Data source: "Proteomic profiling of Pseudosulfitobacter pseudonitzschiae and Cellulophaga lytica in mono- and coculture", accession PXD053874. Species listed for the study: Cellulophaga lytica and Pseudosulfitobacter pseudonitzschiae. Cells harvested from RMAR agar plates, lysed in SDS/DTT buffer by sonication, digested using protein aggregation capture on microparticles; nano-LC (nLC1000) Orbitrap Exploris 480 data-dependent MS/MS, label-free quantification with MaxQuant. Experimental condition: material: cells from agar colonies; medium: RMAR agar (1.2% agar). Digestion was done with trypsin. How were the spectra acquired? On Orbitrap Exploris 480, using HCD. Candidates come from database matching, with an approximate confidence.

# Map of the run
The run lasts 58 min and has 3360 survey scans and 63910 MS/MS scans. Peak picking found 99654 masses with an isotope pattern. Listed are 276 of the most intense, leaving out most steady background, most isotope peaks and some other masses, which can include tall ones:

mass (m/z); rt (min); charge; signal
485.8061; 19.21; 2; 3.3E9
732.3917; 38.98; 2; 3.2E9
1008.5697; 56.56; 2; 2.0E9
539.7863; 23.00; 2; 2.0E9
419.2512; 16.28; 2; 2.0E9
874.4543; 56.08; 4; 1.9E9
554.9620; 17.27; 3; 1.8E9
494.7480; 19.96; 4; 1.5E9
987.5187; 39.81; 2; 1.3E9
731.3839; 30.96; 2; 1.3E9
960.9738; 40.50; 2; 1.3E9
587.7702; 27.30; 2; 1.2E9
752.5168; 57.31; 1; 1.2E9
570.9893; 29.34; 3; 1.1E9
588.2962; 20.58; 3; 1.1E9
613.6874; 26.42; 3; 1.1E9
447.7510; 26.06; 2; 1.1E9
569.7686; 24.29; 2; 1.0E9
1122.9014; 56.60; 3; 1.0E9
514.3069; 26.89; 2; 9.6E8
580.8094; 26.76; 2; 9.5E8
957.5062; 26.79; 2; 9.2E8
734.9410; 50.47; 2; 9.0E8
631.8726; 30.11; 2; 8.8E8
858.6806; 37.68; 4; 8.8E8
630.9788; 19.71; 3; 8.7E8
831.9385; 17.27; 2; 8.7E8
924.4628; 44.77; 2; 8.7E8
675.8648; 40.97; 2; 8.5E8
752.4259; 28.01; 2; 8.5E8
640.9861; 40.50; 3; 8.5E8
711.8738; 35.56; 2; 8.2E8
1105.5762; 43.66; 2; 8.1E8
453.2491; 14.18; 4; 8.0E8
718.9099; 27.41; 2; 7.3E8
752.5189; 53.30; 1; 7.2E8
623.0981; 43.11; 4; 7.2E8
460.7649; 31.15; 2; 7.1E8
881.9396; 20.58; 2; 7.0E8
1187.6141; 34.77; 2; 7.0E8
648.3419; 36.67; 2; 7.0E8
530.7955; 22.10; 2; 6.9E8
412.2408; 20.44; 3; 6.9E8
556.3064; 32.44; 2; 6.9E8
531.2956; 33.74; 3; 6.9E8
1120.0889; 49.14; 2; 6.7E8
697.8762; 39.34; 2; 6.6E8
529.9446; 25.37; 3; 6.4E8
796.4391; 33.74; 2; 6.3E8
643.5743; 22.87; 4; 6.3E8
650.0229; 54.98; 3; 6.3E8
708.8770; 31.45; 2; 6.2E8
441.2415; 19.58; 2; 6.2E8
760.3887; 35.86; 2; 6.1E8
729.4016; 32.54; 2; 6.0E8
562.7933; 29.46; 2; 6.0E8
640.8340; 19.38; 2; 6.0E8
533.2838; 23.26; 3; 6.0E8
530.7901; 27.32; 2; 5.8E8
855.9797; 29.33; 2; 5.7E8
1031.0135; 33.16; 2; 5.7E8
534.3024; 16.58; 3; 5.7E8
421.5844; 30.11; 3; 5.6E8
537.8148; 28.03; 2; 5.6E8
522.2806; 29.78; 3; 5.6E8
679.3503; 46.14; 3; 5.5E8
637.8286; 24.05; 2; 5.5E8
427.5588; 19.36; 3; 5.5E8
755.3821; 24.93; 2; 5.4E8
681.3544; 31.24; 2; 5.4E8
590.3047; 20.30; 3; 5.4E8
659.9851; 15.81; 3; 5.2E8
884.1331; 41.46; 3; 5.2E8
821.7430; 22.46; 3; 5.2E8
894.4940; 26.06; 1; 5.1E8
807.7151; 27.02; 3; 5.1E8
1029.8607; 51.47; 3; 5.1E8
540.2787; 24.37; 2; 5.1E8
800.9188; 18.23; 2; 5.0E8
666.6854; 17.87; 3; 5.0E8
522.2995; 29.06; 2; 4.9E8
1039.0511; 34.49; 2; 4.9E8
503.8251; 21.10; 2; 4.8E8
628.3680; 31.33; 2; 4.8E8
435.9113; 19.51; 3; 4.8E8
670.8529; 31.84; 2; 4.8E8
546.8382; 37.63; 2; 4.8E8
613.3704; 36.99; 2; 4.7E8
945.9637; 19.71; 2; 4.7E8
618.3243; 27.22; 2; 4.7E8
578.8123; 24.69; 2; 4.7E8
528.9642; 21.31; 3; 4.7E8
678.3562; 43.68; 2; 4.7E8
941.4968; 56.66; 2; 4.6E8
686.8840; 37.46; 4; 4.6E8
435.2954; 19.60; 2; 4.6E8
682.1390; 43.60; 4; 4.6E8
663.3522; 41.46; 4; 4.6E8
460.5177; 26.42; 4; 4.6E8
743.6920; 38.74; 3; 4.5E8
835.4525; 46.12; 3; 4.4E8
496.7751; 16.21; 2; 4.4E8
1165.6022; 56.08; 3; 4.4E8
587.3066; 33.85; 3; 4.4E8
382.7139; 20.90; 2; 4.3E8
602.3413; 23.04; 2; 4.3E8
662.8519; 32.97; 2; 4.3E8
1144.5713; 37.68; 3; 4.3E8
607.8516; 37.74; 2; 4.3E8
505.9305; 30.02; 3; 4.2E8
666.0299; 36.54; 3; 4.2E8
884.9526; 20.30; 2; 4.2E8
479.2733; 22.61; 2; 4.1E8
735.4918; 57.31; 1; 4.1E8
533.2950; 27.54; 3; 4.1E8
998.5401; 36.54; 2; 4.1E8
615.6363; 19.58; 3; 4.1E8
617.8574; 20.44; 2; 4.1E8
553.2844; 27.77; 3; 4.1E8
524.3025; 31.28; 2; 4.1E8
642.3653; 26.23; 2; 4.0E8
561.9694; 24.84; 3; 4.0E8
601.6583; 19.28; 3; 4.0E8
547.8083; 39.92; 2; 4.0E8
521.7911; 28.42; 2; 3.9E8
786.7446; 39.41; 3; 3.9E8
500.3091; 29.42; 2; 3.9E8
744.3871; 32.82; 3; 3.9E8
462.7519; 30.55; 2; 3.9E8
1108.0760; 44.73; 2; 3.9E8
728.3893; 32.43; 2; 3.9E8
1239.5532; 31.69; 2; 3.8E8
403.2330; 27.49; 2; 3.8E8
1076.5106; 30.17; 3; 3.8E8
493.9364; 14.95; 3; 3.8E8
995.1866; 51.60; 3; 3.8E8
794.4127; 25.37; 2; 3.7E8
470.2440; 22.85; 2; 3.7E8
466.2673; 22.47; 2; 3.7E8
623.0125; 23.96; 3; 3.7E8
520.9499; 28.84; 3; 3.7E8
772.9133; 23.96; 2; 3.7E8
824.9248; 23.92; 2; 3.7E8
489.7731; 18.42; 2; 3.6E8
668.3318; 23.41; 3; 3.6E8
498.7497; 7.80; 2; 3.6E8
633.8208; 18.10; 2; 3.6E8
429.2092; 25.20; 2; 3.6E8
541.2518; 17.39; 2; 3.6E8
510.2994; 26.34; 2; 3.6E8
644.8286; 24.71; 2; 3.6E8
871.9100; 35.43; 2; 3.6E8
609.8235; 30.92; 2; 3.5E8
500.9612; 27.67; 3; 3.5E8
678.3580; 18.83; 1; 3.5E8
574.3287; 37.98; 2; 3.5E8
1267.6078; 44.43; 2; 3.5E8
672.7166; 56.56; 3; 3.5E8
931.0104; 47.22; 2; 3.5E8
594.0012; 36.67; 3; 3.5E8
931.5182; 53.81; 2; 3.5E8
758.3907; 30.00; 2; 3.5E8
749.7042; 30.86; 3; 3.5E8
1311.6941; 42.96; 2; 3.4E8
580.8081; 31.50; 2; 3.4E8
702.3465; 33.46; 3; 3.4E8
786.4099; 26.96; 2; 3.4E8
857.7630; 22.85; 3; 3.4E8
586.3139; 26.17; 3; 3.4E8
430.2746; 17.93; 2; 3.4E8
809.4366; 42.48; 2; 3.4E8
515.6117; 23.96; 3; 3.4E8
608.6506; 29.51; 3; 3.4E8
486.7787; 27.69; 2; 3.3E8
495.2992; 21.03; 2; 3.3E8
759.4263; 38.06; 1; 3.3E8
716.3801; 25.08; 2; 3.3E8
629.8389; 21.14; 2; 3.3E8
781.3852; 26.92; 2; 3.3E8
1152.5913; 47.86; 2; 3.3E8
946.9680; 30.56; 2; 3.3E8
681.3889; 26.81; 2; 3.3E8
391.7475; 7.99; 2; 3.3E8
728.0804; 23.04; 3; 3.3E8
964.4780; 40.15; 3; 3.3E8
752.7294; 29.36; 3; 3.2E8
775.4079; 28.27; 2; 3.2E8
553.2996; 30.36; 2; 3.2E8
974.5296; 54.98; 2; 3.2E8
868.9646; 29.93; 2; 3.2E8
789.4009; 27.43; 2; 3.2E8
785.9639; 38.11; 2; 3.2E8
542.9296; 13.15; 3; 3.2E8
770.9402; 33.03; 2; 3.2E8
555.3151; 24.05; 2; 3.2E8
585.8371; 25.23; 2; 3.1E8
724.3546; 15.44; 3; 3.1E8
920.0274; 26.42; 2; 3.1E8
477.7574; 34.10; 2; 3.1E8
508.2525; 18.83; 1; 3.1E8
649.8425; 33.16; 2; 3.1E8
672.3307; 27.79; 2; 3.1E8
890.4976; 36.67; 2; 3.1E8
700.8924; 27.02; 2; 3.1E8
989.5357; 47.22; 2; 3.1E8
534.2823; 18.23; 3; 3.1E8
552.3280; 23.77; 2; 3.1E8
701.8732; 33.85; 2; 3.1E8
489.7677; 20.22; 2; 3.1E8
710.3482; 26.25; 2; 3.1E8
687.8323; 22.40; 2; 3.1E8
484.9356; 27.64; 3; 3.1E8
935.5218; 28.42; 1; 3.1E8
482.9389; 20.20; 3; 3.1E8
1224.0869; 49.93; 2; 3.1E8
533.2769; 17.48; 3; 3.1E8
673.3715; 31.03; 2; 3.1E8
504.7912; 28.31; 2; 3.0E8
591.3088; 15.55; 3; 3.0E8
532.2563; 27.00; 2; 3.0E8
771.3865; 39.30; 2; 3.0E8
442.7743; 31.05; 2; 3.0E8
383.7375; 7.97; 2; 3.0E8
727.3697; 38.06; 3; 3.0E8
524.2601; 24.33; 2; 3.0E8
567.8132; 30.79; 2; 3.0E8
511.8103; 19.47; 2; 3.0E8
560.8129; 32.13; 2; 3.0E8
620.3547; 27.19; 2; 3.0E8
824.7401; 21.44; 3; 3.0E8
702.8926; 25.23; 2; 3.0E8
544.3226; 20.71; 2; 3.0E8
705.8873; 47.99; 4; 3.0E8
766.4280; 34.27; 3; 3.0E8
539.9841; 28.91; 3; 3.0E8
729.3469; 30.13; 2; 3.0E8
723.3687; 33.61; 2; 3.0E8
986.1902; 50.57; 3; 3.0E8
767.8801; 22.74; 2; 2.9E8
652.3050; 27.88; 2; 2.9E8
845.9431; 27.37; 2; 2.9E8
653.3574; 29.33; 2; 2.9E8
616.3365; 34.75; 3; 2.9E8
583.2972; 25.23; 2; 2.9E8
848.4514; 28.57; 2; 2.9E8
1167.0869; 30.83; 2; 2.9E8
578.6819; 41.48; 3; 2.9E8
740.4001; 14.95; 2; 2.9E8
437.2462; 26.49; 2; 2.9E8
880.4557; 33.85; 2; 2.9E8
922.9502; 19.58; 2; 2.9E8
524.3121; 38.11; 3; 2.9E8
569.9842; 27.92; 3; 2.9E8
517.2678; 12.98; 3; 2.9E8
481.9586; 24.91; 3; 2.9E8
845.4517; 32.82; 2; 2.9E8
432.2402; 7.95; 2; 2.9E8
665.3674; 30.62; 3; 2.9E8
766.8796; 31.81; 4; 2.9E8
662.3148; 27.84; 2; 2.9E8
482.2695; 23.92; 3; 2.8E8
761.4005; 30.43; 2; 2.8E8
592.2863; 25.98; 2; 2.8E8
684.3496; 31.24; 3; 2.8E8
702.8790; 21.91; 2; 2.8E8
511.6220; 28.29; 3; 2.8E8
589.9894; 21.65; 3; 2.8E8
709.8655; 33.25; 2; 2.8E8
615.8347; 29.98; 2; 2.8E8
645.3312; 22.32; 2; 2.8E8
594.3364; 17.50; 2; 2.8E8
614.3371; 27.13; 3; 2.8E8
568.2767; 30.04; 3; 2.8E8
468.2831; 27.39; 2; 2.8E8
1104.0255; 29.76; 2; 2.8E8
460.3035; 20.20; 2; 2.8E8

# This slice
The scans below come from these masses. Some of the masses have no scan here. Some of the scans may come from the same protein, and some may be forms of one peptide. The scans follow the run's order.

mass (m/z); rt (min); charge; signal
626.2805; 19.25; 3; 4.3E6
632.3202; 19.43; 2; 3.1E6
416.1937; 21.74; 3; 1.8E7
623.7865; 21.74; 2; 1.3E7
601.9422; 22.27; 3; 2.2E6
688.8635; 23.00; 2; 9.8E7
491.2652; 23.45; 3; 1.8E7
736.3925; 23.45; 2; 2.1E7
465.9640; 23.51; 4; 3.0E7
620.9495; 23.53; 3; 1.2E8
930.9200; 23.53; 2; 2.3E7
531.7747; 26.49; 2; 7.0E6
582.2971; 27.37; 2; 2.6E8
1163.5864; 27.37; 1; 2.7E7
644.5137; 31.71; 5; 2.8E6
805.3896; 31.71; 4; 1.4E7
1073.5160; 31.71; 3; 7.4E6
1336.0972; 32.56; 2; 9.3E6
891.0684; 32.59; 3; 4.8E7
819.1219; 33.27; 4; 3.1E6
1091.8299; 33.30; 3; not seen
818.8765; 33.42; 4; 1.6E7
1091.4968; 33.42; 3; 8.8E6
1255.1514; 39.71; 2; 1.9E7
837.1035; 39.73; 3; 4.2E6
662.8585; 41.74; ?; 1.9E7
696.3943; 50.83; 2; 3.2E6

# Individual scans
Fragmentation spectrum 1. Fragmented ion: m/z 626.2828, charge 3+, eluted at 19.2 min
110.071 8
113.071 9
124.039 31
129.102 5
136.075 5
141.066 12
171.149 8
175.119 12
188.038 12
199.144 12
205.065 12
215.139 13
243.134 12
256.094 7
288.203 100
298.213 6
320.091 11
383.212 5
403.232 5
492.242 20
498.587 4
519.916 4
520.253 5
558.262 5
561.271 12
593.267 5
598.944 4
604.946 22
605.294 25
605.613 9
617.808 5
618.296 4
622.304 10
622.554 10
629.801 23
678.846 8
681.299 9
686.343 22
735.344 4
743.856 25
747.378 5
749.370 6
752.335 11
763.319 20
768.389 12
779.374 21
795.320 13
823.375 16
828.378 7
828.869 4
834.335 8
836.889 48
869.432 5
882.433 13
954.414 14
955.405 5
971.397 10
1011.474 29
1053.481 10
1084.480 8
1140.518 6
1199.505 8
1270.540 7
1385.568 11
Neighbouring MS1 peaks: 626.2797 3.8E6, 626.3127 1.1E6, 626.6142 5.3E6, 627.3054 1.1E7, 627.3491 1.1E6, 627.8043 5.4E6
Peak labels: {"imm. H": 110.071, "b2-CH4SO": 141.066, "y1": 175.119, "b2": 205.065, "b3-CH4SO": 256.094, "y2": 288.203, "b3": 320.091, "y3": 403.232, "y13^3": 519.916, "y13^3 M+1": 520.253, "y14^3": 558.262, "y9^2": 561.271, "parent-CH4SO^3": 604.946, "y10^2": 629.801, "y11^2": 686.343, "y12-NH3^2": 735.344, "y12^2": 743.856, "y13^2": 779.374, "b14^2": 795.320, "y14-NH3^2": 828.378, "y14^2": 836.889}
ID: GM[Oxidation]DADLHANFRDDDIR
Match confidence: 99%
Alternatives: none
From: RagB/SusD domain-containing protein (Celly_0666, F0RB99)

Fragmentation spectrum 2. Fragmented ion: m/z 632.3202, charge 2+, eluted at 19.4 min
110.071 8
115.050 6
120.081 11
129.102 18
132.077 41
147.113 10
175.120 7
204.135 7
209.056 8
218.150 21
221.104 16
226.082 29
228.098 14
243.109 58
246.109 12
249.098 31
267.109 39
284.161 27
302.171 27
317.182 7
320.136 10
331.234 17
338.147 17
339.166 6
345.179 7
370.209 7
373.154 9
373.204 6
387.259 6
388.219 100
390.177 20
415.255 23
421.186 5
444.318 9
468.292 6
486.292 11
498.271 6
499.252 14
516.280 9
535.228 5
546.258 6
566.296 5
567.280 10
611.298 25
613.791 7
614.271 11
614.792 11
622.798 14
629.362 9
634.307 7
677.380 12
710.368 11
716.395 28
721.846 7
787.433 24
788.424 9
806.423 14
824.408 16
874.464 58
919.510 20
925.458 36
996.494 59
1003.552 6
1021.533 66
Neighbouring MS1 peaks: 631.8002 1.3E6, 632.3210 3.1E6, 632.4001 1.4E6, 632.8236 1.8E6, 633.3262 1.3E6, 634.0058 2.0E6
Peak labels: {"imm. F": 120.081, "y1-H2O": 129.102, "y1": 147.113, "y2": 204.135, "b2-NH3": 226.082, "int(SAS-H2O)": 228.098, "b2": 243.109, "int(SAS)": 246.109, "y4-H2O": 370.209, "b3-NH3": 373.154, "y4": 388.219, "b3": 390.177, "y5-H2O": 498.271, "y5-NH3": 499.252, "y5": 516.280, "y11-H2O^2": 566.296, "y6": 629.362, "y7": 716.395, "y8": 787.433, "y9": 874.464, "y10": 1021.533}
ID: NQFSASLQPSGK
Match confidence: 99%
Alternatives: none
From: RagB/SusD domain-containing protein (Celly_0666, F0RB99)

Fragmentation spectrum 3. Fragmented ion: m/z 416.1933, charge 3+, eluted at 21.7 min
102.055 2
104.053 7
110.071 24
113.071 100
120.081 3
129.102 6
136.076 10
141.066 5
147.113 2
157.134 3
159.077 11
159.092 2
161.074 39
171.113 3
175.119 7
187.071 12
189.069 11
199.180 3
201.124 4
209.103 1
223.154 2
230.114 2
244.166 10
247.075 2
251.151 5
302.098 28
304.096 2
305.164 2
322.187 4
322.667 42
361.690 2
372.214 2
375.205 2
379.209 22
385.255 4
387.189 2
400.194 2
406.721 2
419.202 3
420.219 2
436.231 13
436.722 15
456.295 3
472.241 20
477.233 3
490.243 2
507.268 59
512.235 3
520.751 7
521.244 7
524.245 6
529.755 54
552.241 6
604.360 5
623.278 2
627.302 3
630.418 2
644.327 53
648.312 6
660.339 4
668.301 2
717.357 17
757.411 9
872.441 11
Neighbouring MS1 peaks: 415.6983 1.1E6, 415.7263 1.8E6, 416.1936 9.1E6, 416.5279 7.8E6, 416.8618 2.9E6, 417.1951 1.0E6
Peak labels: {"imm. M": 104.053, "imm. H": 110.071, "imm. F": 120.081, "int(DA-CO)": 159.077, "a2": 161.074, "y1": 175.119, "int(DA)": 187.071, "b2": 189.069, "int(HA)": 209.103, "int(LH-CO)": 223.154, "int(MD)": 247.075, "int(LH)": 251.151, "int(DAD)": 302.098, "b3": 304.096, "y2-NH3": 305.164, "y2": 322.187, "y5^2": 322.667, "y6^2": 379.209, "y3-NH3": 419.202, "y3": 436.231, "y7^2": 436.722, "y8^2": 472.241, "y4-NH3": 490.243, "y4": 507.268, "y9-H2O^2": 520.751, "y9-NH3^2": 521.244, "y9^2": 529.755, "y5-NH3": 627.302, "y5": 644.327, "y6": 757.411, "y7": 872.441}
ID: GMDADLHANFR
Match confidence: 99%
Alternatives: none
From: RagB/SusD domain-containing protein (Celly_0666, F0RB99)

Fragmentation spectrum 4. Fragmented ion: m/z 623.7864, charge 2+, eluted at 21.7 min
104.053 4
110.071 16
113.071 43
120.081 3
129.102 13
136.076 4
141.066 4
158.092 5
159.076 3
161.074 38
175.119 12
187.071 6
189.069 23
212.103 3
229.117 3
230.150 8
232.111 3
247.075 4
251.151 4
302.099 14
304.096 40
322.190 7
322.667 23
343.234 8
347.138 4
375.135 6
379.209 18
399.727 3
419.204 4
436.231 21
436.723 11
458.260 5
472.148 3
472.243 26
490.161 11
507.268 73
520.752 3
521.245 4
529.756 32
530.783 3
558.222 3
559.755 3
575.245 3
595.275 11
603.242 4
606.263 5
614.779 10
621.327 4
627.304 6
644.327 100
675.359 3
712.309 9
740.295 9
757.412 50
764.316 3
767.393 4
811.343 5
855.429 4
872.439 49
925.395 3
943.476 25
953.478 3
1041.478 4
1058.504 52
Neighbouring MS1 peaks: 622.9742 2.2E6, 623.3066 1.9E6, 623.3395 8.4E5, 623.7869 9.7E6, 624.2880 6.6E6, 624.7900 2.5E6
Same neutral mass as scan 3, in a different charge state and at about the same time. The peaks in common include that scan's y5, y5^2, y6, y6^2, y7, y7^2, y8^2 and y9^2.
Peak labels: {"imm. M": 104.053, "imm. H": 110.071, "imm. F": 120.081, "y1-NH3": 158.092, "int(DA-CO)": 159.076, "a2": 161.074, "y1": 175.119, "int(DA)": 187.071, "b2": 189.069, "int(DL)": 229.117, "int(MD)": 247.075, "int(LH)": 251.151, "int(DAD)": 302.099, "b3": 304.096, "y2": 322.190, "y5^2": 322.667, "a4": 347.138, "b4": 375.135, "y6^2": 379.209, "y3-NH3": 419.204, "y3": 436.231, "y7^2": 436.723, "b5-H2O": 472.148, "y8^2": 472.243, "b5": 490.161, "y4": 507.268, "y9-H2O^2": 520.752, "y9-NH3^2": 521.245, "y9^2": 529.756, "y10^2": 595.275, "b6": 603.242, "parent-H2O^2": 614.779, "y5-NH3": 627.304, "y5": 644.327, "y6": 757.412, "b8": 811.343, "y7": 872.439, "y8": 943.476, "y9-NH3": 1041.478, "y9": 1058.504}
ID: GMDADLHANFR
Match confidence: 99%
Alternatives: none
From: RagB/SusD domain-containing protein (Celly_0666, F0RB99)

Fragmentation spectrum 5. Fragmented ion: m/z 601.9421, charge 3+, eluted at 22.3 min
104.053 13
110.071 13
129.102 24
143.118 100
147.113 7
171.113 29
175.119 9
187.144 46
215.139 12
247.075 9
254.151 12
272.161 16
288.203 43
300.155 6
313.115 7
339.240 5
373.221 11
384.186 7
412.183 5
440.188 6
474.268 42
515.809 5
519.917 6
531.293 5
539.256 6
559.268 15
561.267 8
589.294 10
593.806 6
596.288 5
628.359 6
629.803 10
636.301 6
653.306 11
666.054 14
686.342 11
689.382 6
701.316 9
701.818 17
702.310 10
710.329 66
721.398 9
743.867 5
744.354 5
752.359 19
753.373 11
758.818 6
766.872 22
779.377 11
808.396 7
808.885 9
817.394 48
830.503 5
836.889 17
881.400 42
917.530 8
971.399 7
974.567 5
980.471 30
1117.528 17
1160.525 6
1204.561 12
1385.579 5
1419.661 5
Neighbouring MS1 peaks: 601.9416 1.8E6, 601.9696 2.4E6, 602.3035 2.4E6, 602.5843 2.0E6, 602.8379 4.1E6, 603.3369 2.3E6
Compared with scan 1, this peptide measures about 73.02 Da lighter. Shared peaks include that scan's y2, y9^2, y10^2, y11^2, y12^2, y13^2, y13^3 and y14^2. Shifted by that mass, divided by the ion's charge: that scan's b3 to 247.075 (b2 here), b14^2 to 758.818 (b13^2 here).
Peak labels: {"imm. M": 104.053, "imm. H": 110.071, "y1": 175.119, "b2": 247.075, "y2": 288.203, "y13^3": 519.917, "y9^2": 561.267, "y10^2": 629.803, "y11^2": 686.342, "y12^2": 743.867, "b13^2": 758.818, "y13^2": 779.377, "y14^2": 836.889}
ID: MDADLHANFRDDDIR
Match confidence: 99%
Alternatives: none
From: RagB/SusD domain-containing protein (Celly_0666, F0RB99)

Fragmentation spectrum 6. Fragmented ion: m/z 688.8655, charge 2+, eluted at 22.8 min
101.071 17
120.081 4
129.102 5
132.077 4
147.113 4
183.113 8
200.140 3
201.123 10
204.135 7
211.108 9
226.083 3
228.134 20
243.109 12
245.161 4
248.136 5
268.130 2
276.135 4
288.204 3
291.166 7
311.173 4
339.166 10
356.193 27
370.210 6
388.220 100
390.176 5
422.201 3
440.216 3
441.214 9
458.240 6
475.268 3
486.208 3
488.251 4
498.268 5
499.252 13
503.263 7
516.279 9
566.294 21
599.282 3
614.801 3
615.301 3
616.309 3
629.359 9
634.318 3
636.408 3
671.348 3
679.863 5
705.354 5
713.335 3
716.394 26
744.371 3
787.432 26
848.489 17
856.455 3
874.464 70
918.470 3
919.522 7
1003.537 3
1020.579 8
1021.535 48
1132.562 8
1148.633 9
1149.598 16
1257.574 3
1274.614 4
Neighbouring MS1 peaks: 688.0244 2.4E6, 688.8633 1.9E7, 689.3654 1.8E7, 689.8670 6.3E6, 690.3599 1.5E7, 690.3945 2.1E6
Relative to scan 2, the neutral mass is about 113.09 Da heavier. The peaks in common include that scan's y2, y4, y5, y6, y7, y8, y9 and y10. Shifted by that mass: that scan's b2 to 356.193 (b3 here), b3 to 503.263 (b4 here).
Peak labels: {"imm. Q": 101.071, "imm. F": 120.081, "y1-H2O": 129.102, "y1": 147.113, "int(SL-H2O)": 183.113, "a2": 200.140, "int(SL)": 201.123, "y2": 204.135, "b2-NH3": 211.108, "b2": 228.134, "int(NQ)": 243.109, "int(QF)": 276.135, "y3": 291.166, "b3-NH3": 339.166, "b3": 356.193, "y4-H2O": 370.210, "y4": 388.220, "int(NQF)": 390.176, "a4": 475.268, "y5-H2O": 498.268, "y5-NH3": 499.252, "b4": 503.263, "y5": 516.279, "y11-H2O^2": 566.294, "y6": 629.359, "parent-H2O^2": 679.863, "y7": 716.394, "y8": 787.432, "y9-H2O": 856.455, "y9": 874.464, "y10": 1021.535, "y11-NH3": 1132.562, "y11": 1149.598}
ID: LNQFSASLQPSGK
Match confidence: 99%
Alternatives: none
From: RagB/SusD domain-containing protein (Celly_0666, F0RB99)

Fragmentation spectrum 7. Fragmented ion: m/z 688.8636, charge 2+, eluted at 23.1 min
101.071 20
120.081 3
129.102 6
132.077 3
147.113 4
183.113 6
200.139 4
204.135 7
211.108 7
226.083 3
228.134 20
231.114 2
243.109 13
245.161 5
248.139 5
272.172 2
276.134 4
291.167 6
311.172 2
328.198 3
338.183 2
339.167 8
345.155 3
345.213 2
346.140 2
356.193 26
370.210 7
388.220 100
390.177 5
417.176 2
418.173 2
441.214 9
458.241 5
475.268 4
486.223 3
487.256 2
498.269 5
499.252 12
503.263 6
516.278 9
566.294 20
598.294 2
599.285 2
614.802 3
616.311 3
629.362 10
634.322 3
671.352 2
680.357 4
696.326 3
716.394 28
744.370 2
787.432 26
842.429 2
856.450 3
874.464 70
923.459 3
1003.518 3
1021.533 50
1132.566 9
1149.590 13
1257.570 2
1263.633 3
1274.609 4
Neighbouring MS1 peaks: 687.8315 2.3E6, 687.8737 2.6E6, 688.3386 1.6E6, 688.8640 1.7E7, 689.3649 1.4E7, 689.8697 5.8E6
The same precursor as scan 6 and at about the same time. Shared peaks include scan 6's y4, y5, y6, y7, y8, y9, y10 and y11.
Peak labels: {"imm. Q": 101.071, "imm. F": 120.081, "y1-H2O": 129.102, "y1": 147.113, "a2": 200.139, "y2": 204.135, "b2-NH3": 211.108, "b2": 228.134, "int(NQ)": 243.109, "int(QF-CO)": 248.139, "int(QF)": 276.134, "y3": 291.167, "a3": 328.198, "b3-H2O": 338.183, "b3-NH3": 339.167, "b3": 356.193, "y4-H2O": 370.210, "y4": 388.220, "int(NQF)": 390.177, "a4": 475.268, "y5-H2O": 498.269, "y5-NH3": 499.252, "b4": 503.263, "y5": 516.278, "y11-H2O^2": 566.294, "y6": 629.362, "y7": 716.394, "y8": 787.432, "y9-H2O": 856.450, "y9": 874.464, "y10-H2O": 1003.518, "y10": 1021.533, "y11-NH3": 1132.566, "y11": 1149.590, "y12": 1263.633}
ID: LNQFSASLQPSGK
Match confidence: 99%
Alternatives: none
From: RagB/SusD domain-containing protein (Celly_0666, F0RB99)

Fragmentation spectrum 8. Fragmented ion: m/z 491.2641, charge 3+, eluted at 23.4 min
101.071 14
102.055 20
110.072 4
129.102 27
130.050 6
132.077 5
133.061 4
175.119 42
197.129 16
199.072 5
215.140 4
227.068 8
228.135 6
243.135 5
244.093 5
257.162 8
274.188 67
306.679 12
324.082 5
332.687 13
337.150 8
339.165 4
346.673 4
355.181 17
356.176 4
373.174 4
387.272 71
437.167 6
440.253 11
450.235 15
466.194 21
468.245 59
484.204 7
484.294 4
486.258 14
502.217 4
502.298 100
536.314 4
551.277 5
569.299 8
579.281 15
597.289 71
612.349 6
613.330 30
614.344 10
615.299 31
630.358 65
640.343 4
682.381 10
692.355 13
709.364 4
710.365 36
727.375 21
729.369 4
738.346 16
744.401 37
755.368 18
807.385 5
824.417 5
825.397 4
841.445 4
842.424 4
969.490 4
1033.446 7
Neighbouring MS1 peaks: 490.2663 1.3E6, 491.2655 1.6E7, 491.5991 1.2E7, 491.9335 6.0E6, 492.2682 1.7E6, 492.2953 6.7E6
Peak labels: {"imm. Q": 101.071, "a1": 102.055, "y1": 175.119, "int(IE-CO)": 215.140, "b2-H2O": 227.068, "int(IN)": 228.135, "int(IE)": 243.135, "int(QD)": 244.093, "y2-NH3": 257.162, "y2": 274.188, "y5-H2O^2": 306.679, "b3": 373.174, "y3": 387.272, "b4-H2O": 468.245, "y4-H2O": 484.294, "b4": 486.258, "y4": 502.298, "b5-H2O": 597.289, "y5-H2O": 612.349, "y5-NH3": 613.330, "b5": 615.299, "y5": 630.358, "y6-NH3": 727.375, "y6": 744.401, "b7-H2O": 824.417, "b7-NH3": 825.397, "b7": 842.424}
ID: EDKIEINQDIVR
Match confidence: 99%
Alternatives: none
From: RagB/SusD domain-containing protein (Celly_0666, F0RB99)

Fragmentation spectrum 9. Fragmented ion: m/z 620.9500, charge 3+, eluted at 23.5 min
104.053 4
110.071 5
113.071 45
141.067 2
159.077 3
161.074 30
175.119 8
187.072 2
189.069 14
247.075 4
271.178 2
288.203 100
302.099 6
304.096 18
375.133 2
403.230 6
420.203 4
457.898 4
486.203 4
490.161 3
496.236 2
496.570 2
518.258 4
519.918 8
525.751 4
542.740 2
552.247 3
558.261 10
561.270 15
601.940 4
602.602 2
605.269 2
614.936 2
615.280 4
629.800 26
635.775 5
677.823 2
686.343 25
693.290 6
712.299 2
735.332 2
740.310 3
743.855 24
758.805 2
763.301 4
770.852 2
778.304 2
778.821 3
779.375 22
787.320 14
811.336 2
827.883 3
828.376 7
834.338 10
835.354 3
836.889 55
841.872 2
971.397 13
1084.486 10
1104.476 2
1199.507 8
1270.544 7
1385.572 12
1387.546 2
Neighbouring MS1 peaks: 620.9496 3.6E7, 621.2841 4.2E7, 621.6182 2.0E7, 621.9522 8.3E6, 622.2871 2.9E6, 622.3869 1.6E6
Compared with scan 1, this peptide measures about 16.00 Da lighter. Recurring here: scan 1's y9^2, y10^2, y11^2, y12^2, y13^2, y13^3, y14^2 and y14^3. Shifted by that mass, divided by the ion's charge: scan 1's b2 to 189.069, b3 to 304.096, b14^2 to 787.320.
Peak labels: {"imm. M": 104.053, "imm. H": 110.071, "int(DA-CO)": 159.077, "a2": 161.074, "y1": 175.119, "int(DA)": 187.072, "b2": 189.069, "int(MD)": 247.075, "y2-NH3": 271.178, "y2": 288.203, "int(DAD)": 302.099, "b3": 304.096, "b4": 375.133, "y3": 403.230, "b5": 490.161, "y4": 518.258, "y13^3": 519.918, "y8^2": 525.751, "y14^3": 558.261, "y9^2": 561.270, "y15^3": 601.940, "y10^2": 629.800, "y11-NH3^2": 677.823, "y11^2": 686.343, "b7": 740.310, "y12^2": 743.855, "y13^2": 779.375, "b14^2": 787.320, "b8": 811.336, "y14-H2O^2": 827.883, "y14-NH3^2": 828.376, "b15-NH3^2": 835.354, "y14^2": 836.889}
ID: GMDADLHANFRDDDIR
Match confidence: 99%
Alternatives: none
From: RagB/SusD domain-containing protein (Celly_0666, F0RB99)

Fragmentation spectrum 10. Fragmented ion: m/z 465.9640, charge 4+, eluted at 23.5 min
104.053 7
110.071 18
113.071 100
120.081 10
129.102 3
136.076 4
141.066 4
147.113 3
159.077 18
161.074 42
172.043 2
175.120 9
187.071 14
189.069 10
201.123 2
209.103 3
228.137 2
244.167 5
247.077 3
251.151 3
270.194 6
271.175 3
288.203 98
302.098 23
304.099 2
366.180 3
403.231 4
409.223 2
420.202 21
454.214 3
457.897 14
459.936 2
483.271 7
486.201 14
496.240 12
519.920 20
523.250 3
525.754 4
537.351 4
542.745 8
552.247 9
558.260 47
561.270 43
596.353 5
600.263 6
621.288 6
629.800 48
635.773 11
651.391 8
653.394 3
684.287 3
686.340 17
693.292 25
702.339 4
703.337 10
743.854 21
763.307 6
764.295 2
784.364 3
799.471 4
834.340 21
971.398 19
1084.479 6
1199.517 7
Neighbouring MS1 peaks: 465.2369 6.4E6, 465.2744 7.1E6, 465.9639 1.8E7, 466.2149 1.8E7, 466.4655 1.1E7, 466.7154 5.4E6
Same neutral mass as scan 9, at another charge and at about the same time. Recurring here: that scan's y3, y8^2, y9^2, y10^2, y11^2, y12^2, y13^3 and y14^3.
Peak labels: {"imm. M": 104.053, "imm. H": 110.071, "imm. F": 120.081, "int(DA-CO)": 159.077, "a2": 161.074, "y1": 175.120, "int(DA)": 187.071, "b2": 189.069, "int(HA)": 209.103, "int(MD)": 247.077, "int(LH)": 251.151, "y2-NH3": 271.175, "y2": 288.203, "int(DAD)": 302.098, "b3": 304.099, "int(DLH)": 366.180, "y3": 403.231, "y10^3": 420.202, "y11^3": 457.897, "y12^3": 496.240, "y13^3": 519.920, "y8^2": 525.754, "y14^3": 558.260, "y9^2": 561.270, "y10-NH3^2": 621.288, "y10^2": 629.800, "y11^2": 686.340, "y12^2": 743.854}
ID: GMDADLHANFRDDDIR
Match confidence: 99%
Alternatives: none
From: RagB/SusD domain-containing protein (Celly_0666, F0RB99)
Likely interfering peptide: RIPLGNFIAHQK/3 at m/z 465.27, with y1 147.113, b2 270.194, y4 483.271, b5 537.351, y5 596.353, b6 651.391

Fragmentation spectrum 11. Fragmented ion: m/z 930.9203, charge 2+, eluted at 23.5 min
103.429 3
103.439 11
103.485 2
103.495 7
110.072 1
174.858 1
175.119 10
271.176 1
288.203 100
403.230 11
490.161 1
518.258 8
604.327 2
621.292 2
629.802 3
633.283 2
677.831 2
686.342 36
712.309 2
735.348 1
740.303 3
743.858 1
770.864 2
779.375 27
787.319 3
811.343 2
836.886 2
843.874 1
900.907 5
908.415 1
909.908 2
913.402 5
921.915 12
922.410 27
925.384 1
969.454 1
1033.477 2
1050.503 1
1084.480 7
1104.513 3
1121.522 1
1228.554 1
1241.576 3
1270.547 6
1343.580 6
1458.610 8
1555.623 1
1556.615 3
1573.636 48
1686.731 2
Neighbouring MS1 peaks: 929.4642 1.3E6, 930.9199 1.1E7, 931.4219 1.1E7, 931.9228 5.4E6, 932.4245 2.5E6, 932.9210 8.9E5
Same neutral mass as scan 10, in a different charge state and at about the same time. Shared peaks include that scan's y1, y2, y3, y10^2, y11^2 and y12^2.
Peak labels: {"imm. H": 110.072, "y1": 175.119, "y2-NH3": 271.176, "y2": 288.203, "y3": 403.230, "b5": 490.161, "y4": 518.258, "y10-NH3^2": 621.292, "y10^2": 629.802, "y5": 633.283, "y11-NH3^2": 677.831, "y11^2": 686.342, "a7": 712.309, "y12-NH3^2": 735.348, "b7": 740.303, "y12^2": 743.858, "y13-NH3^2": 770.864, "y13^2": 779.375, "b14^2": 787.319, "b8": 811.343, "y14^2": 836.886, "parent-H2O^2": 921.915, "parent-NH3^2": 922.410, "b9": 925.384, "y8-NH3": 1033.477, "y8": 1050.503, "y9-NH3": 1104.513, "b11": 1228.554, "y10-NH3": 1241.576, "b12": 1343.580, "b13": 1458.610, "b14-H2O": 1555.623, "b14-NH3": 1556.615, "b14": 1573.636, "b15": 1686.731}
ID: GMDADLHANFRDDDIR
Match confidence: 99%
Alternatives: none
From: RagB/SusD domain-containing protein (Celly_0666, F0RB99)

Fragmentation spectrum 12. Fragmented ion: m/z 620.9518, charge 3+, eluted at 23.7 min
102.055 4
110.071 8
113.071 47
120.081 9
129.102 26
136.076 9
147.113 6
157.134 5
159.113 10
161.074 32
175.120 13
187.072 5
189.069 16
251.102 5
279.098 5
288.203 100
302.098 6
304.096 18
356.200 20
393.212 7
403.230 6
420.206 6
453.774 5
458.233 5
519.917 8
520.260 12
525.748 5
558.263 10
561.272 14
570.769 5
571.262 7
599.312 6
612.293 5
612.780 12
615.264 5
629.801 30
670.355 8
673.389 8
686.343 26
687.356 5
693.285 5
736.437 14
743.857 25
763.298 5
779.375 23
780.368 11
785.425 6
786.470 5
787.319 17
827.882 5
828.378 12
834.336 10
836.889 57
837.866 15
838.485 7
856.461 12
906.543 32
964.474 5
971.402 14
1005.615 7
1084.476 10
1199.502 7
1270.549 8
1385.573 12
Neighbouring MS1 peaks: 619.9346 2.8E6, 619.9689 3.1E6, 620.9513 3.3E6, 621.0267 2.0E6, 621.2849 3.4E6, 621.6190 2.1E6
Same precursor as scan 9 and at about the same time. Shared peaks include that scan's y9^2, y10^2, y11^2, y12^2, y13^2, y13^3, y14^2 and y14^3.
Peak labels: {"imm. H": 110.071, "imm. F": 120.081, "a2": 161.074, "y1": 175.120, "int(DA)": 187.072, "b2": 189.069, "y2": 288.203, "int(DAD)": 302.098, "b3": 304.096, "y3": 403.230, "y13^3": 519.917, "y8^2": 525.748, "y14^3": 558.263, "y9^2": 561.272, "y10^2": 629.801, "y11^2": 686.343, "y12^2": 743.857, "y13^2": 779.375, "b14^2": 787.319, "y14-H2O^2": 827.882, "y14-NH3^2": 828.378, "y14^2": 836.889}
ID: GMDADLHANFRDDDIR
Match confidence: 99%
Alternatives: none
From: RagB/SusD domain-containing protein (Celly_0666, F0RB99)

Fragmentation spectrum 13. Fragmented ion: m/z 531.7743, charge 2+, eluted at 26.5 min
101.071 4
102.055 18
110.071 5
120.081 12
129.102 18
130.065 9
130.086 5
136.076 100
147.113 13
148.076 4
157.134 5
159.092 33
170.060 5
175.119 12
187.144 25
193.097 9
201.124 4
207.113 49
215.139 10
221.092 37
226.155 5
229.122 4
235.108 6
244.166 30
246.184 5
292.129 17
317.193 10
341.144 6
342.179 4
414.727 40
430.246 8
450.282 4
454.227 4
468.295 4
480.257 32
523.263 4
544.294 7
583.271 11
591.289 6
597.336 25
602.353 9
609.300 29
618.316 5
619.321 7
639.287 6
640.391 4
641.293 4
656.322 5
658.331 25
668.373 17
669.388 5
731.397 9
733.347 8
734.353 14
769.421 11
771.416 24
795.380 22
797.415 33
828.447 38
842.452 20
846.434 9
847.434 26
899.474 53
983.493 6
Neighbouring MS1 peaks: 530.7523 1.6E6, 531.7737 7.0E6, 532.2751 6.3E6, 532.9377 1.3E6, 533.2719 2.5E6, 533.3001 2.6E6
Peak labels: {"y1-H2O": 129.102, "y1-NH3": 130.086, "imm. Y": 136.076, "y1": 147.113, "imm. W": 159.092, "a2": 193.097, "b2": 221.092, "y2-H2O": 226.155, "y2": 244.166, "b3": 292.129, "int(LNN)": 342.179, "y3": 430.246, "parent-NH3^2": 523.263, "y4": 544.294, "y5": 658.331, "y6": 771.416, "y7": 842.452, "y8": 899.474}
ID: YGALNNWPK
Match confidence: 99%
Alternatives: none
From: RagB/SusD domain-containing protein (Celly_0666, F0RB99)

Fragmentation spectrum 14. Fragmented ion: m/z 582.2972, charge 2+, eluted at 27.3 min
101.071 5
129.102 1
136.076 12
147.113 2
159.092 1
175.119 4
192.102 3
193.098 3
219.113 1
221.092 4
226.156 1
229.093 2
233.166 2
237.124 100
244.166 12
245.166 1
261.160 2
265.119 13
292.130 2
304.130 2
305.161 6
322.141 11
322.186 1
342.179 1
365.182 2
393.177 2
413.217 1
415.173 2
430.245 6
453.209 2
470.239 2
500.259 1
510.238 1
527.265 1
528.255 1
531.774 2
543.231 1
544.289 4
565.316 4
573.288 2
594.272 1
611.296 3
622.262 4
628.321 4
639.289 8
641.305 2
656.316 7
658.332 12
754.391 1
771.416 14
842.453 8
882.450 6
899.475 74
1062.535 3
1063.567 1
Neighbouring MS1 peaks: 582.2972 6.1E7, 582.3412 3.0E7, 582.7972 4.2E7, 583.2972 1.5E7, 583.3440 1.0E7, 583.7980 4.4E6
Against scan 13, this peptide measures about 101.05 Da heavier. Recurring here: scan 13's y1, y2, y3, y4, y5, y6, y7 and y8. Shifted by that mass: scan 13's b2 to 322.141 (b3 here), b3 to 393.177 (b4 here).
Peak labels: {"y1-H2O": 129.102, "imm. Y": 136.076, "y1": 147.113, "imm. W": 159.092, "int(YG-CO)": 193.098, "int(YG)": 221.092, "y2-H2O": 226.156, "int(NN)": 229.093, "a2": 237.124, "y2": 244.166, "b2": 265.119, "int(YGA)": 292.130, "b3-H2O": 304.130, "b3": 322.141, "int(LNN)": 342.179, "a4": 365.182, "b4": 393.177, "y3-NH3": 413.217, "int(NNW)": 415.173, "y3": 430.245, "y4-NH3": 527.265, "int(LNNW)": 528.255, "y9^2": 531.774, "y4": 544.289, "parent-H2O^2": 573.288, "y5-NH3": 641.305, "y5": 658.332, "y6-NH3": 754.391, "y6": 771.416, "y7": 842.453, "y8-NH3": 882.450, "y8": 899.475, "y9": 1062.535}
ID: TYGALNNWPK
Match confidence: 99%
Alternatives: none
From: RagB/SusD domain-containing protein (Celly_0666, F0RB99)

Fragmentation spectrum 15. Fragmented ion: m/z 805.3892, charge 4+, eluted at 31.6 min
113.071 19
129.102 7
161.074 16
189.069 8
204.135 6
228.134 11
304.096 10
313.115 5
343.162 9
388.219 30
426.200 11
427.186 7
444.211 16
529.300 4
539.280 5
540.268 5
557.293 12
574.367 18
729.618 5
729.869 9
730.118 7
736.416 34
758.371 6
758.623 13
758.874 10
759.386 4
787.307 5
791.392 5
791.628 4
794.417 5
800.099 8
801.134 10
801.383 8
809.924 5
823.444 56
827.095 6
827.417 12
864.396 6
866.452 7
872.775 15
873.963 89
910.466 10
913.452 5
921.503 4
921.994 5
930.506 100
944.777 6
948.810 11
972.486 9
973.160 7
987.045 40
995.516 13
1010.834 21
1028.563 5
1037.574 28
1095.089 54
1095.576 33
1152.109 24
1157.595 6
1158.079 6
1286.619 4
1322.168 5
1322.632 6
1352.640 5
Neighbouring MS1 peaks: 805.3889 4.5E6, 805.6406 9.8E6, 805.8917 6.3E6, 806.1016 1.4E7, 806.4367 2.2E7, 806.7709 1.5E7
Relative to scan 12, this peptide measures about 1357.69 Da heavier. The peaks in common include that scan's b2 and b3. Moved by the same mass, divided by the ion's charge: that scan's y13^3 to 972.486 (y26^3 here), y14^3 to 1010.834 (y27^3 here).
Peak labels: {"y1-H2O": 129.102, "a2": 161.074, "b2": 189.069, "y2": 204.135, "b3": 304.096, "y4": 388.219, "y26^4": 729.618, "y26^4 M+1": 729.869, "y26^4 M+2": 730.118, "y27^4": 758.371, "y27^4 M+1": 758.623, "y27^4 M+2": 758.874, "parent-NH3^4": 801.134, "parent-NH3^4 M+1": 801.383, "y23^3": 872.775, "y24^3": 910.466, "y25^3": 948.810, "y26^3": 972.486, "y27^3": 1010.834}
ID: GMDADLHANFRDDDIRLNQFSASLQPSGK
Match confidence: 90%
Alternatives: none
From: RagB/SusD domain-containing protein (Celly_0666, F0RB99)

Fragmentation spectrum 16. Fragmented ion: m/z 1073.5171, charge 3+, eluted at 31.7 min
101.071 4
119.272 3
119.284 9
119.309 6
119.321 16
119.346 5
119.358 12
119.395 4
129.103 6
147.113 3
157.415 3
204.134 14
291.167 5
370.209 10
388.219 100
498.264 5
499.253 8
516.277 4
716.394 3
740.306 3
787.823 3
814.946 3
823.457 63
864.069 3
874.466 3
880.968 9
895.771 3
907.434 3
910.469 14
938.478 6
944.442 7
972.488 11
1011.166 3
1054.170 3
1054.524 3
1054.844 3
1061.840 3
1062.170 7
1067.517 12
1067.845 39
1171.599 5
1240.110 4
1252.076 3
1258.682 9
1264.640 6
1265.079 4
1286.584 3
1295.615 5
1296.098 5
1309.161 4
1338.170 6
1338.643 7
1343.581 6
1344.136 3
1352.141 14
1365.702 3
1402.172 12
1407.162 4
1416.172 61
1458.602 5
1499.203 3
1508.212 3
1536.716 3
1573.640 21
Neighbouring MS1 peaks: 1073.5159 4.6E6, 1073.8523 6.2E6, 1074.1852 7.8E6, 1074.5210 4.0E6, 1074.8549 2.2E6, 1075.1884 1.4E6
Same neutral mass as scan 15, in a different charge state and at about the same time. Shared peaks include scan 15's y2, y4 and y26^3.
Peak labels: {"imm. Q": 101.071, "y1-H2O": 129.103, "y1": 147.113, "y2": 204.134, "y3": 291.167, "y4-H2O": 370.209, "y4": 388.219, "y5-H2O": 498.264, "y5-NH3": 499.253, "y5": 516.277, "y7": 716.394, "b7": 740.306, "y15-NH3^2": 814.946, "y15^2": 823.457, "y9": 874.466, "y16^2": 880.968, "y17^2": 938.478, "y26^3": 972.488, "parent-H2O^3": 1067.517, "parent-NH3^3": 1067.845, "y22^2": 1240.110, "b22^2": 1252.076, "b23-H2O^2": 1286.584, "b12": 1343.581, "b24^2": 1352.141, "b25-H2O^2": 1407.162, "b25^2": 1416.172, "b13": 1458.602, "b27-H2O^2": 1499.203, "b27^2": 1508.212, "b28^2": 1536.716, "b14": 1573.640}
ID: GMDADLHANFRDDDIRLNQFSASLQPSGK
Match confidence: 90%
Alternatives: none
From: RagB/SusD domain-containing protein (Celly_0666, F0RB99)

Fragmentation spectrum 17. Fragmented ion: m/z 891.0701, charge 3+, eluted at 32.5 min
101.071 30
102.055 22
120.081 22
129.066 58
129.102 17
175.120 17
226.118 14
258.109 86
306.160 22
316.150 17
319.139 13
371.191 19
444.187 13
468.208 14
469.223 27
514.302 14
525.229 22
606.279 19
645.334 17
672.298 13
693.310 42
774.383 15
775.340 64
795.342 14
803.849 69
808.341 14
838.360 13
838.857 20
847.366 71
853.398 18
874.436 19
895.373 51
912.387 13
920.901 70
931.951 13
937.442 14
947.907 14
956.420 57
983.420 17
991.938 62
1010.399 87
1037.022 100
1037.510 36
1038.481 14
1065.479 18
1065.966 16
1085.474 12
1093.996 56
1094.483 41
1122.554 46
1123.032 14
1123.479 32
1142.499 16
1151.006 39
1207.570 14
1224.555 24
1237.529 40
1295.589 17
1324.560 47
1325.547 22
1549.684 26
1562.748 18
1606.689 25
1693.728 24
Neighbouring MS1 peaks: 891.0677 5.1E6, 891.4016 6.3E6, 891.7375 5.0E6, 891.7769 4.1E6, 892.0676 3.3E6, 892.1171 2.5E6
Peak labels: {"a2": 101.071, "imm. E": 102.055, "imm. F": 120.081, "b2": 129.066, "y1": 175.120, "int(PQ)": 226.118, "b3": 258.109, "y2": 306.160, "int(IDS)": 316.150, "int(NGF)": 319.139, "b4": 371.191, "b5-NH3": 468.208, "y3": 469.223, "b6-NH3": 525.229, "y4": 606.279, "b7-NH3": 672.298, "y5": 693.310, "y13^2": 775.340, "y14-NH3^2": 795.342, "y14^2": 803.849, "y6": 808.341, "y15-H2O^2": 838.360, "y15-NH3^2": 838.857, "y15^2": 847.366, "y7": 895.373, "y16-NH3^2": 912.387, "y16^2": 920.901, "y17-NH3^2": 947.907, "y17^2": 956.420, "y18-NH3^2": 983.420, "y18^2": 991.938, "y8": 1010.399, "y20-NH3^2": 1085.474, "y9": 1123.479, "y21-NH3^2": 1142.499, "y21^2": 1151.006, "y10": 1237.529, "y11": 1324.560, "y13": 1549.684, "y14": 1606.689, "y15": 1693.728}
ID: GAELNGFAAFSGPQSNIDSDSHYMR
Match confidence: 99%
Alternatives: none
From: RagB/SusD domain-containing protein (Celly_0666, F0RB99)

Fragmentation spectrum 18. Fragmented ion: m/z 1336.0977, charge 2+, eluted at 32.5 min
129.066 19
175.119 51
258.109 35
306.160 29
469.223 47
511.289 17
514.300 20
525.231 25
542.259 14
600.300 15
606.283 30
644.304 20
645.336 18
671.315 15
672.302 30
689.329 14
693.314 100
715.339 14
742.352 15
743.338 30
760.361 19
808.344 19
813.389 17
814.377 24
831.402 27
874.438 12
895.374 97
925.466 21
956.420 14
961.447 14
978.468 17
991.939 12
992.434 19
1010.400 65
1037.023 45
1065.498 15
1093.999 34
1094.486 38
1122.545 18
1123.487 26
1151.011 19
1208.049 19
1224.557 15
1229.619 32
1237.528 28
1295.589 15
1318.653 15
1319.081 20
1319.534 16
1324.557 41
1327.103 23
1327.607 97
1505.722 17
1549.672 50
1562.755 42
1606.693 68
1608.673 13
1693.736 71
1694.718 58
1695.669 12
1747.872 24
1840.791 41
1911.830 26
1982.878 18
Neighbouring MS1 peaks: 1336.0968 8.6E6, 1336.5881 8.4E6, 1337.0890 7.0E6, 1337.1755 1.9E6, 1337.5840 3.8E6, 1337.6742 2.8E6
The same neutral mass as scan 17, in a different charge state and at about the same time. The peaks in common include scan 17's y10, y11, y13, y14, y15, y17^2, y18^2 and y21^2.
Peak labels: {"b2": 129.066, "y1": 175.119, "b3": 258.109, "y2": 306.160, "y3": 469.223, "b6-NH3": 525.231, "b6": 542.259, "y4": 606.283, "b7-H2O": 671.315, "b7-NH3": 672.302, "b7": 689.329, "y5": 693.314, "b8-H2O": 742.352, "b8-NH3": 743.338, "b8": 760.361, "y6": 808.344, "b9-H2O": 813.389, "b9-NH3": 814.377, "b9": 831.402, "y7": 895.374, "y17^2": 956.420, "b10-NH3": 961.447, "b10": 978.468, "y18^2": 991.939, "y18^2 M+1": 992.434, "y8": 1010.400, "b11": 1065.498, "y9": 1123.487, "y21^2": 1151.011, "y10": 1237.528, "y11": 1324.557, "parent-H2O^2": 1327.103, "y13": 1549.672, "y14": 1606.693, "y15": 1693.736, "y16": 1840.791, "y17": 1911.830, "y18": 1982.878}
ID: GAELNGFAAFSGPQSNIDSDSHYMR
Match confidence: 99%
Alternatives: none
From: RagB/SusD domain-containing protein (Celly_0666, F0RB99)

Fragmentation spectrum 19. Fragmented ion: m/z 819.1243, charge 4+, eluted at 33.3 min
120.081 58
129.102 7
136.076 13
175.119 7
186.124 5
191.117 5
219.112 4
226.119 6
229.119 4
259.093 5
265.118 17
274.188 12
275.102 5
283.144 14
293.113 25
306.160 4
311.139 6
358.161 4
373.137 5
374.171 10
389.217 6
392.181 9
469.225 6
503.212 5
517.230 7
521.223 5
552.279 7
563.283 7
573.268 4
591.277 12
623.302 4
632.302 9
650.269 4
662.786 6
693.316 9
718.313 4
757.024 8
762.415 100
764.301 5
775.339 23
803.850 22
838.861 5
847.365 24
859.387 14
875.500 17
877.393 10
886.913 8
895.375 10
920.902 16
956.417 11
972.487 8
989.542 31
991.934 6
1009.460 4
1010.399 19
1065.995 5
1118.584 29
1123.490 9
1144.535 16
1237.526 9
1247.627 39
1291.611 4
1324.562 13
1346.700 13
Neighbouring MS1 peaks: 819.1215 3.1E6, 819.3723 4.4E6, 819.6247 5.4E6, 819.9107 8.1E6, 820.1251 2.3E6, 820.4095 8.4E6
Against scan 17, the neutral mass is about 602.28 Da heavier. The peaks in common include that scan's y10, y11, y13^2, y14^2, y15^2, y16^2, y17^2 and y18^2.
Peak labels: {"imm. F": 120.081, "imm. Y": 136.076, "y1": 175.119, "int(KG)": 186.124, "int(FA-CO)": 191.117, "int(FA)": 219.112, "int(PQ)": 226.119, "int(LN[Deamidated])": 229.119, "a2": 283.144, "y2": 306.160, "b2": 311.139, "int(ELN[Deamidated])": 358.161, "y3": 469.225, "y13^3": 517.230, "y11^2": 662.786, "y5": 693.316, "y13^2": 775.339, "y14^2": 803.850, "y15-NH3^2": 838.861, "y15^2": 847.365, "y7": 895.375, "y16^2": 920.902, "y17^2": 956.417, "b8": 972.487, "y18^2": 991.934, "y8": 1010.399, "y9": 1123.490, "b10": 1144.535, "y10": 1237.526, "b11": 1291.611, "y11": 1324.562}
ID: FYYKGAELN[Deamidated]GFAAFSGPQSNIDSDSHYMR
Match confidence: 95%
Alternatives: none
From: RagB/SusD domain-containing protein (Celly_0666, F0RB99)

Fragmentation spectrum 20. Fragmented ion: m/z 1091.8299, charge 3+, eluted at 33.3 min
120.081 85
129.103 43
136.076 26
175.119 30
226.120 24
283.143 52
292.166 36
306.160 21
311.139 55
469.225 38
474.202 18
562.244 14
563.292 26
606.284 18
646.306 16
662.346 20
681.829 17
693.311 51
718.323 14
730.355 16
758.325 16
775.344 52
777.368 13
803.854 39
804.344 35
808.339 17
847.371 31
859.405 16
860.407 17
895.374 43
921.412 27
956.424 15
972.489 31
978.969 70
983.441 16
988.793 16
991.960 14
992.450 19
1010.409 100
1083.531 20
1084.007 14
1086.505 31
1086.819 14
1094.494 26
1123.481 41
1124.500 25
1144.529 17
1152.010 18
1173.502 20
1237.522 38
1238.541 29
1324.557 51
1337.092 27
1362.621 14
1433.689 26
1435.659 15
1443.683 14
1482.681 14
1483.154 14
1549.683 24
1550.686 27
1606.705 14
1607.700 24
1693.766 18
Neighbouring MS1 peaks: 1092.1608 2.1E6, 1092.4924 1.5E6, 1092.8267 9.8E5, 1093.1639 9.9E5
The same neutral mass as scan 19, in a different charge state and at about the same time. The peaks in common include scan 19's y8, y9, y10, y11, y13^2, y14^2, y15^2 and y17^2.
Peak labels: {"imm. F": 120.081, "imm. Y": 136.076, "y1": 175.119, "int(PQ)": 226.120, "a2": 283.143, "int(YK)": 292.166, "y2": 306.160, "b2": 311.139, "y3": 469.225, "b3": 474.202, "y9^2": 562.244, "y4": 606.284, "b11^2": 646.306, "b12^2": 681.829, "y5": 693.311, "b6": 730.355, "y13^2": 775.344, "y14^2": 803.854, "y6": 808.339, "y15^2": 847.371, "b7": 859.405, "b7 M+1": 860.407, "y7": 895.374, "y17^2": 956.424, "b8": 972.489, "y18-NH3^2": 983.441, "y8": 1010.409, "y9": 1123.481, "b10": 1144.529, "y10": 1237.522, "y11": 1324.557, "b12": 1362.621, "b13": 1433.689, "y13": 1549.683, "y13 M+1": 1550.686, "y14": 1606.705, "y14 M+1": 1607.700}
ID: FYYKGAELN[Deamidated]GFAAFSGPQSNIDSDSHYMR
Match confidence: 90%
Alternatives: none
From: RagB/SusD domain-containing protein (Celly_0666, F0RB99)

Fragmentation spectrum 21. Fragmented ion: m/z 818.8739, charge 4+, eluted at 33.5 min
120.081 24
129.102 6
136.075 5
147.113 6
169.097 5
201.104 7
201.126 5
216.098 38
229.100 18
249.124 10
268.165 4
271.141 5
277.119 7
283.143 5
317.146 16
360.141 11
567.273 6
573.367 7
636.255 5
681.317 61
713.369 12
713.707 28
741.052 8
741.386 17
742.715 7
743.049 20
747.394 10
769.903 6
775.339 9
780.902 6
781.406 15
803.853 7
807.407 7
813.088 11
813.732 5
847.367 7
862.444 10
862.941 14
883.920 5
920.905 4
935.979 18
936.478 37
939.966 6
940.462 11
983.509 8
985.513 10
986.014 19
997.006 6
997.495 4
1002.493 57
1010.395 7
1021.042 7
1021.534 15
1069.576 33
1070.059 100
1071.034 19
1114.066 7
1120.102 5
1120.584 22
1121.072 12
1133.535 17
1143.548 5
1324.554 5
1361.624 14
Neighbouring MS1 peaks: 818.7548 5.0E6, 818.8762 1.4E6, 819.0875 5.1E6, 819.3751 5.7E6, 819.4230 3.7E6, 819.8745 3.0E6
Against scan 20, the neutral mass is about 1.00 Da lighter. Recurring here: scan 20's y8, y11, y13^2, y14^2 and y15^2. Shifted by that mass, divided by the ion's charge: scan 20's b10 to 1143.548, b12^2 to 681.317.
Peak labels: {"imm. F": 120.081, "imm. Y": 136.075, "a2": 283.143, "b12^2": 681.317, "y13^2": 775.339, "y14^2": 803.853, "y15^2": 847.367, "y16^2": 920.905, "y8": 1010.395, "b10": 1143.548, "y11": 1324.554}
ID: FYYKGAELNGFAAFSGPQSNIDSDSHYMR
Match confidence: 90%
Alternatives: none
From: RagB/SusD domain-containing protein (Celly_0666, F0RB99)

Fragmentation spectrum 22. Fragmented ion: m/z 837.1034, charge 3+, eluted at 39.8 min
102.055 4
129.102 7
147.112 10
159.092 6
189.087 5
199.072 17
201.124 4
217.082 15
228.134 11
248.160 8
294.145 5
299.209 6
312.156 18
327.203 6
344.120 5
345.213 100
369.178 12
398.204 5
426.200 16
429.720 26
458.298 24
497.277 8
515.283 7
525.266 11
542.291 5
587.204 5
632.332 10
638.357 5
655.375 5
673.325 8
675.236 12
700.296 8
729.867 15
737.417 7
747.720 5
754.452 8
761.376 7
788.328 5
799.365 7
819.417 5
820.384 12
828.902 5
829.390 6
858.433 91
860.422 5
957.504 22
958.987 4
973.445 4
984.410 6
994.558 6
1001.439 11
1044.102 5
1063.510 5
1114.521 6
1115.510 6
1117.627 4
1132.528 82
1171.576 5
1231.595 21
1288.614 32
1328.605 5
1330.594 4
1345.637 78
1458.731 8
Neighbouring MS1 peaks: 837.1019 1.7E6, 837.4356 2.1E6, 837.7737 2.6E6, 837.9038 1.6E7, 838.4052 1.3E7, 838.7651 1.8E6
Peak labels: {"imm. E": 102.055, "b2": 228.134, "int(NLV)": 327.203, "int(GGND)": 344.120, "y7^2": 429.720, "b5-NH3": 525.266, "b5": 542.291, "y5": 632.332, "b6-NH3": 638.357, "b6": 655.375, "b7-NH3": 737.417, "b7": 754.452, "y6": 761.376, "y7": 858.433, "y8": 957.504, "y10": 1171.576}
ID: INLSNLVIDGAGGNDVVPETENLR
Match confidence: 90%
Alternatives: none
From: RagB/SusD domain-containing protein (Celly_0666, F0RB99)

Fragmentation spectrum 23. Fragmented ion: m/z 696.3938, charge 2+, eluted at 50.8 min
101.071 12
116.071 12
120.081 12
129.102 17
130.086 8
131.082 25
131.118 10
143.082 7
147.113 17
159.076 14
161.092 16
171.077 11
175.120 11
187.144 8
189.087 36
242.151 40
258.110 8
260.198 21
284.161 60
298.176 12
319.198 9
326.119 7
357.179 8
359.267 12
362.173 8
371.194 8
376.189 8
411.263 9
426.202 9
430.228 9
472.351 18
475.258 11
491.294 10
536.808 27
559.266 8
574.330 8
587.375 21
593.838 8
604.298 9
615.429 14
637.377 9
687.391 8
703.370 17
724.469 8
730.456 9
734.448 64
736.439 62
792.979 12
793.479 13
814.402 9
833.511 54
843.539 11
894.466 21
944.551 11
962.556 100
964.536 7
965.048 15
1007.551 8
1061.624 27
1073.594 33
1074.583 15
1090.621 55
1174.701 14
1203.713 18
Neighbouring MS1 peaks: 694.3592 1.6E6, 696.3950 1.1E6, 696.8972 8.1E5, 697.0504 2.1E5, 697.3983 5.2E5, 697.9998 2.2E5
Peak labels: {"imm. Q": 101.071, "imm. F": 120.081, "y1-H2O": 129.102, "y1-NH3": 130.086, "y1": 147.113, "a2": 161.092, "b2-H2O": 171.077, "b2": 189.087, "int(LQ)": 242.151, "int(QE)": 258.110, "y2": 260.198, "b3-H2O": 284.161, "int(QEV)": 357.179, "y3": 359.267, "int(VFD)": 362.173, "int(LQE)": 371.194, "int(EVF)": 376.189, "b4": 430.228, "y4": 472.351, "int(VFDL)": 475.258, "y9-H2O^2": 536.808, "b5": 559.266, "y5": 587.375, "y10-NH3^2": 593.838, "parent-H2O^2": 687.391, "y6": 734.448, "y7": 833.511, "y8-H2O": 944.551, "y8": 962.556, "y9-NH3": 1073.594, "y9": 1090.621, "y10": 1203.713}
ID: STLQEVFDLVIK
Match confidence: 99%
Alternatives: none
From: RagB/SusD domain-containing protein (Celly_0666, F0RB99)

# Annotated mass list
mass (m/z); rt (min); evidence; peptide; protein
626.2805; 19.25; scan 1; GM[Oxidation]DADLHANFRDDDIR; RagB/SusD domain-containing protein (F0RB99)
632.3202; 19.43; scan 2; NQFSASLQPSGK; RagB/SusD domain-containing protein (F0RB99)
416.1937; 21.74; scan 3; GMDADLHANFR; RagB/SusD domain-containing protein (F0RB99)
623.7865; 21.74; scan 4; GMDADLHANFR; RagB/SusD domain-containing protein (F0RB99)
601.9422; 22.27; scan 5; MDADLHANFRDDDIR; RagB/SusD domain-containing protein (F0RB99)
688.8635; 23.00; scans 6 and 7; LNQFSASLQPSGK; RagB/SusD domain-containing protein (F0RB99)
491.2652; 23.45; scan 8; EDKIEINQDIVR; RagB/SusD domain-containing protein (F0RB99)
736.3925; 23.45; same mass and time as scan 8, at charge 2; EDKIEINQDIVR; RagB/SusD domain-containing protein (F0RB99)
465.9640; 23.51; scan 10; GMDADLHANFRDDDIR; RagB/SusD domain-containing protein (F0RB99)
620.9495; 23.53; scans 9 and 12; GMDADLHANFRDDDIR; RagB/SusD domain-containing protein (F0RB99)
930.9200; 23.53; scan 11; GMDADLHANFRDDDIR; RagB/SusD domain-containing protein (F0RB99)
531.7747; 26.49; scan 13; YGALNNWPK; RagB/SusD domain-containing protein (F0RB99)
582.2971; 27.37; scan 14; TYGALNNWPK; RagB/SusD domain-containing protein (F0RB99)
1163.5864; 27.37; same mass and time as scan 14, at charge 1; TYGALNNWPK; RagB/SusD domain-containing protein (F0RB99)
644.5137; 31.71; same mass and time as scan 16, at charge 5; GMDADLHANFRDDDIRLNQFSASLQPSGK; RagB/SusD domain-containing protein (F0RB99)
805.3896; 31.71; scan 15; GMDADLHANFRDDDIRLNQFSASLQPSGK; RagB/SusD domain-containing protein (F0RB99)
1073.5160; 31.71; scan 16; GMDADLHANFRDDDIRLNQFSASLQPSGK; RagB/SusD domain-containing protein (F0RB99)
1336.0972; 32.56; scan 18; GAELNGFAAFSGPQSNIDSDSHYMR; RagB/SusD domain-containing protein (F0RB99)
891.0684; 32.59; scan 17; GAELNGFAAFSGPQSNIDSDSHYMR; RagB/SusD domain-containing protein (F0RB99)
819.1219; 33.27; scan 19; FYYKGAELN[Deamidated]GFAAFSGPQSNIDSDSHYMR; RagB/SusD domain-containing protein (F0RB99)
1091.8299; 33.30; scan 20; FYYKGAELN[Deamidated]GFAAFSGPQSNIDSDSHYMR; RagB/SusD domain-containing protein (F0RB99)
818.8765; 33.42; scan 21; FYYKGAELNGFAAFSGPQSNIDSDSHYMR; RagB/SusD domain-containing protein (F0RB99)
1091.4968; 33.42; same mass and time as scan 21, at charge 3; FYYKGAELNGFAAFSGPQSNIDSDSHYMR; RagB/SusD domain-containing protein (F0RB99)
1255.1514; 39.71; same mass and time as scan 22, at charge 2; INLSNLVIDGAGGNDVVPETENLR; RagB/SusD domain-containing protein (F0RB99)
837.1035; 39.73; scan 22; INLSNLVIDGAGGNDVVPETENLR; RagB/SusD domain-containing protein (F0RB99)
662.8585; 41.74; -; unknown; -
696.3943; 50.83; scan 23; STLQEVFDLVIK; RagB/SusD domain-containing protein (F0RB99)

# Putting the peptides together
- Scans 1, 2, 3, 4, 5, 6, 7, 8, 9, 10, 11, 12, 13, 14, 15, 16, 17, 18, 19, 20, 21, 22 and 23: 13 peptides of RagB/SusD domain-containing protein (Celly_0666, F0RB99). These scans cover residues 127-150, 197-208, 223-234, 240-249 and 331-388 of its 504 residues.